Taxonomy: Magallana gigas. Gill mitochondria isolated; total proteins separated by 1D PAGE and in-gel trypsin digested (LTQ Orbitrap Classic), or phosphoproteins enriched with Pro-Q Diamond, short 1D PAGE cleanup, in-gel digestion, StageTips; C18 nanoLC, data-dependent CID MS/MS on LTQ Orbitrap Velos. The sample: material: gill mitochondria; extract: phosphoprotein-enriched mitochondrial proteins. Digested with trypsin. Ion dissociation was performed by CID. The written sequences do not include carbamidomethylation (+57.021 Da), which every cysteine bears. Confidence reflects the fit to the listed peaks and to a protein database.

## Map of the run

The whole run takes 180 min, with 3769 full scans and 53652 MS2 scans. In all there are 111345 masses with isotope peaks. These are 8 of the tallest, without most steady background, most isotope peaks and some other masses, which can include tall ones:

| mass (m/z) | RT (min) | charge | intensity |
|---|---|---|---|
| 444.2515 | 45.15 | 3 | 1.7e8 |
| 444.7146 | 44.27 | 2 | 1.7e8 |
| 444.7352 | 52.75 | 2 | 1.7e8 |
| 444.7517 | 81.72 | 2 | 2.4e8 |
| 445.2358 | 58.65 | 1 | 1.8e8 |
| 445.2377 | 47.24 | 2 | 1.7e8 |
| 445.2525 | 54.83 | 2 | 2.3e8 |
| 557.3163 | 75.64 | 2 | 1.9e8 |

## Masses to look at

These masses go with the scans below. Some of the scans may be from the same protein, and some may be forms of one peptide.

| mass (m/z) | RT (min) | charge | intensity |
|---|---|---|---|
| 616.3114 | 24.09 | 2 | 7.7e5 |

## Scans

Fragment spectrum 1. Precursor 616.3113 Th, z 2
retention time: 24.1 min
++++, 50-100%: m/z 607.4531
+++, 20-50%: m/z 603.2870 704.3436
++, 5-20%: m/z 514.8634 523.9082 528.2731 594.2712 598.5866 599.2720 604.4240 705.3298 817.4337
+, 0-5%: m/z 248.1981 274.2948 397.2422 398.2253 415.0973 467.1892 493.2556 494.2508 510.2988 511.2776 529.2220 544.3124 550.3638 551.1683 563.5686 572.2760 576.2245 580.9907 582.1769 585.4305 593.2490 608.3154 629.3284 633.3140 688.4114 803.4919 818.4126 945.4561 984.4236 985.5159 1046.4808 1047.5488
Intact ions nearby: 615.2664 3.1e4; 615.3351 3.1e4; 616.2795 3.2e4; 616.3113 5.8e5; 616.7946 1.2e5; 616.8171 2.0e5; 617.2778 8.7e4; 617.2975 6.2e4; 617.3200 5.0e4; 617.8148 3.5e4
Explained peaks: 603.2870 = y5 | 704.3436 = y6 | 817.4337 = y7 | 945.4561 = y8 | 528.2731 = b5 | 629.3284 = b6 | 984.4236 = b9 | 572.2760 = y10-NH3++
Shortlist:
#1 ANTQLTPEETK	0.90
Protein: Methyltransferase FkbM domain-containing protein (CGI_10006333, K1PVI5, Magallana gigas)

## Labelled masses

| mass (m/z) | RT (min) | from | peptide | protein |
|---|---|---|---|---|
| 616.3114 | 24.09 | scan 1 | ANTQLTPEETK | Methyltransferase FkbM domain-containing protein (K1PVI5) |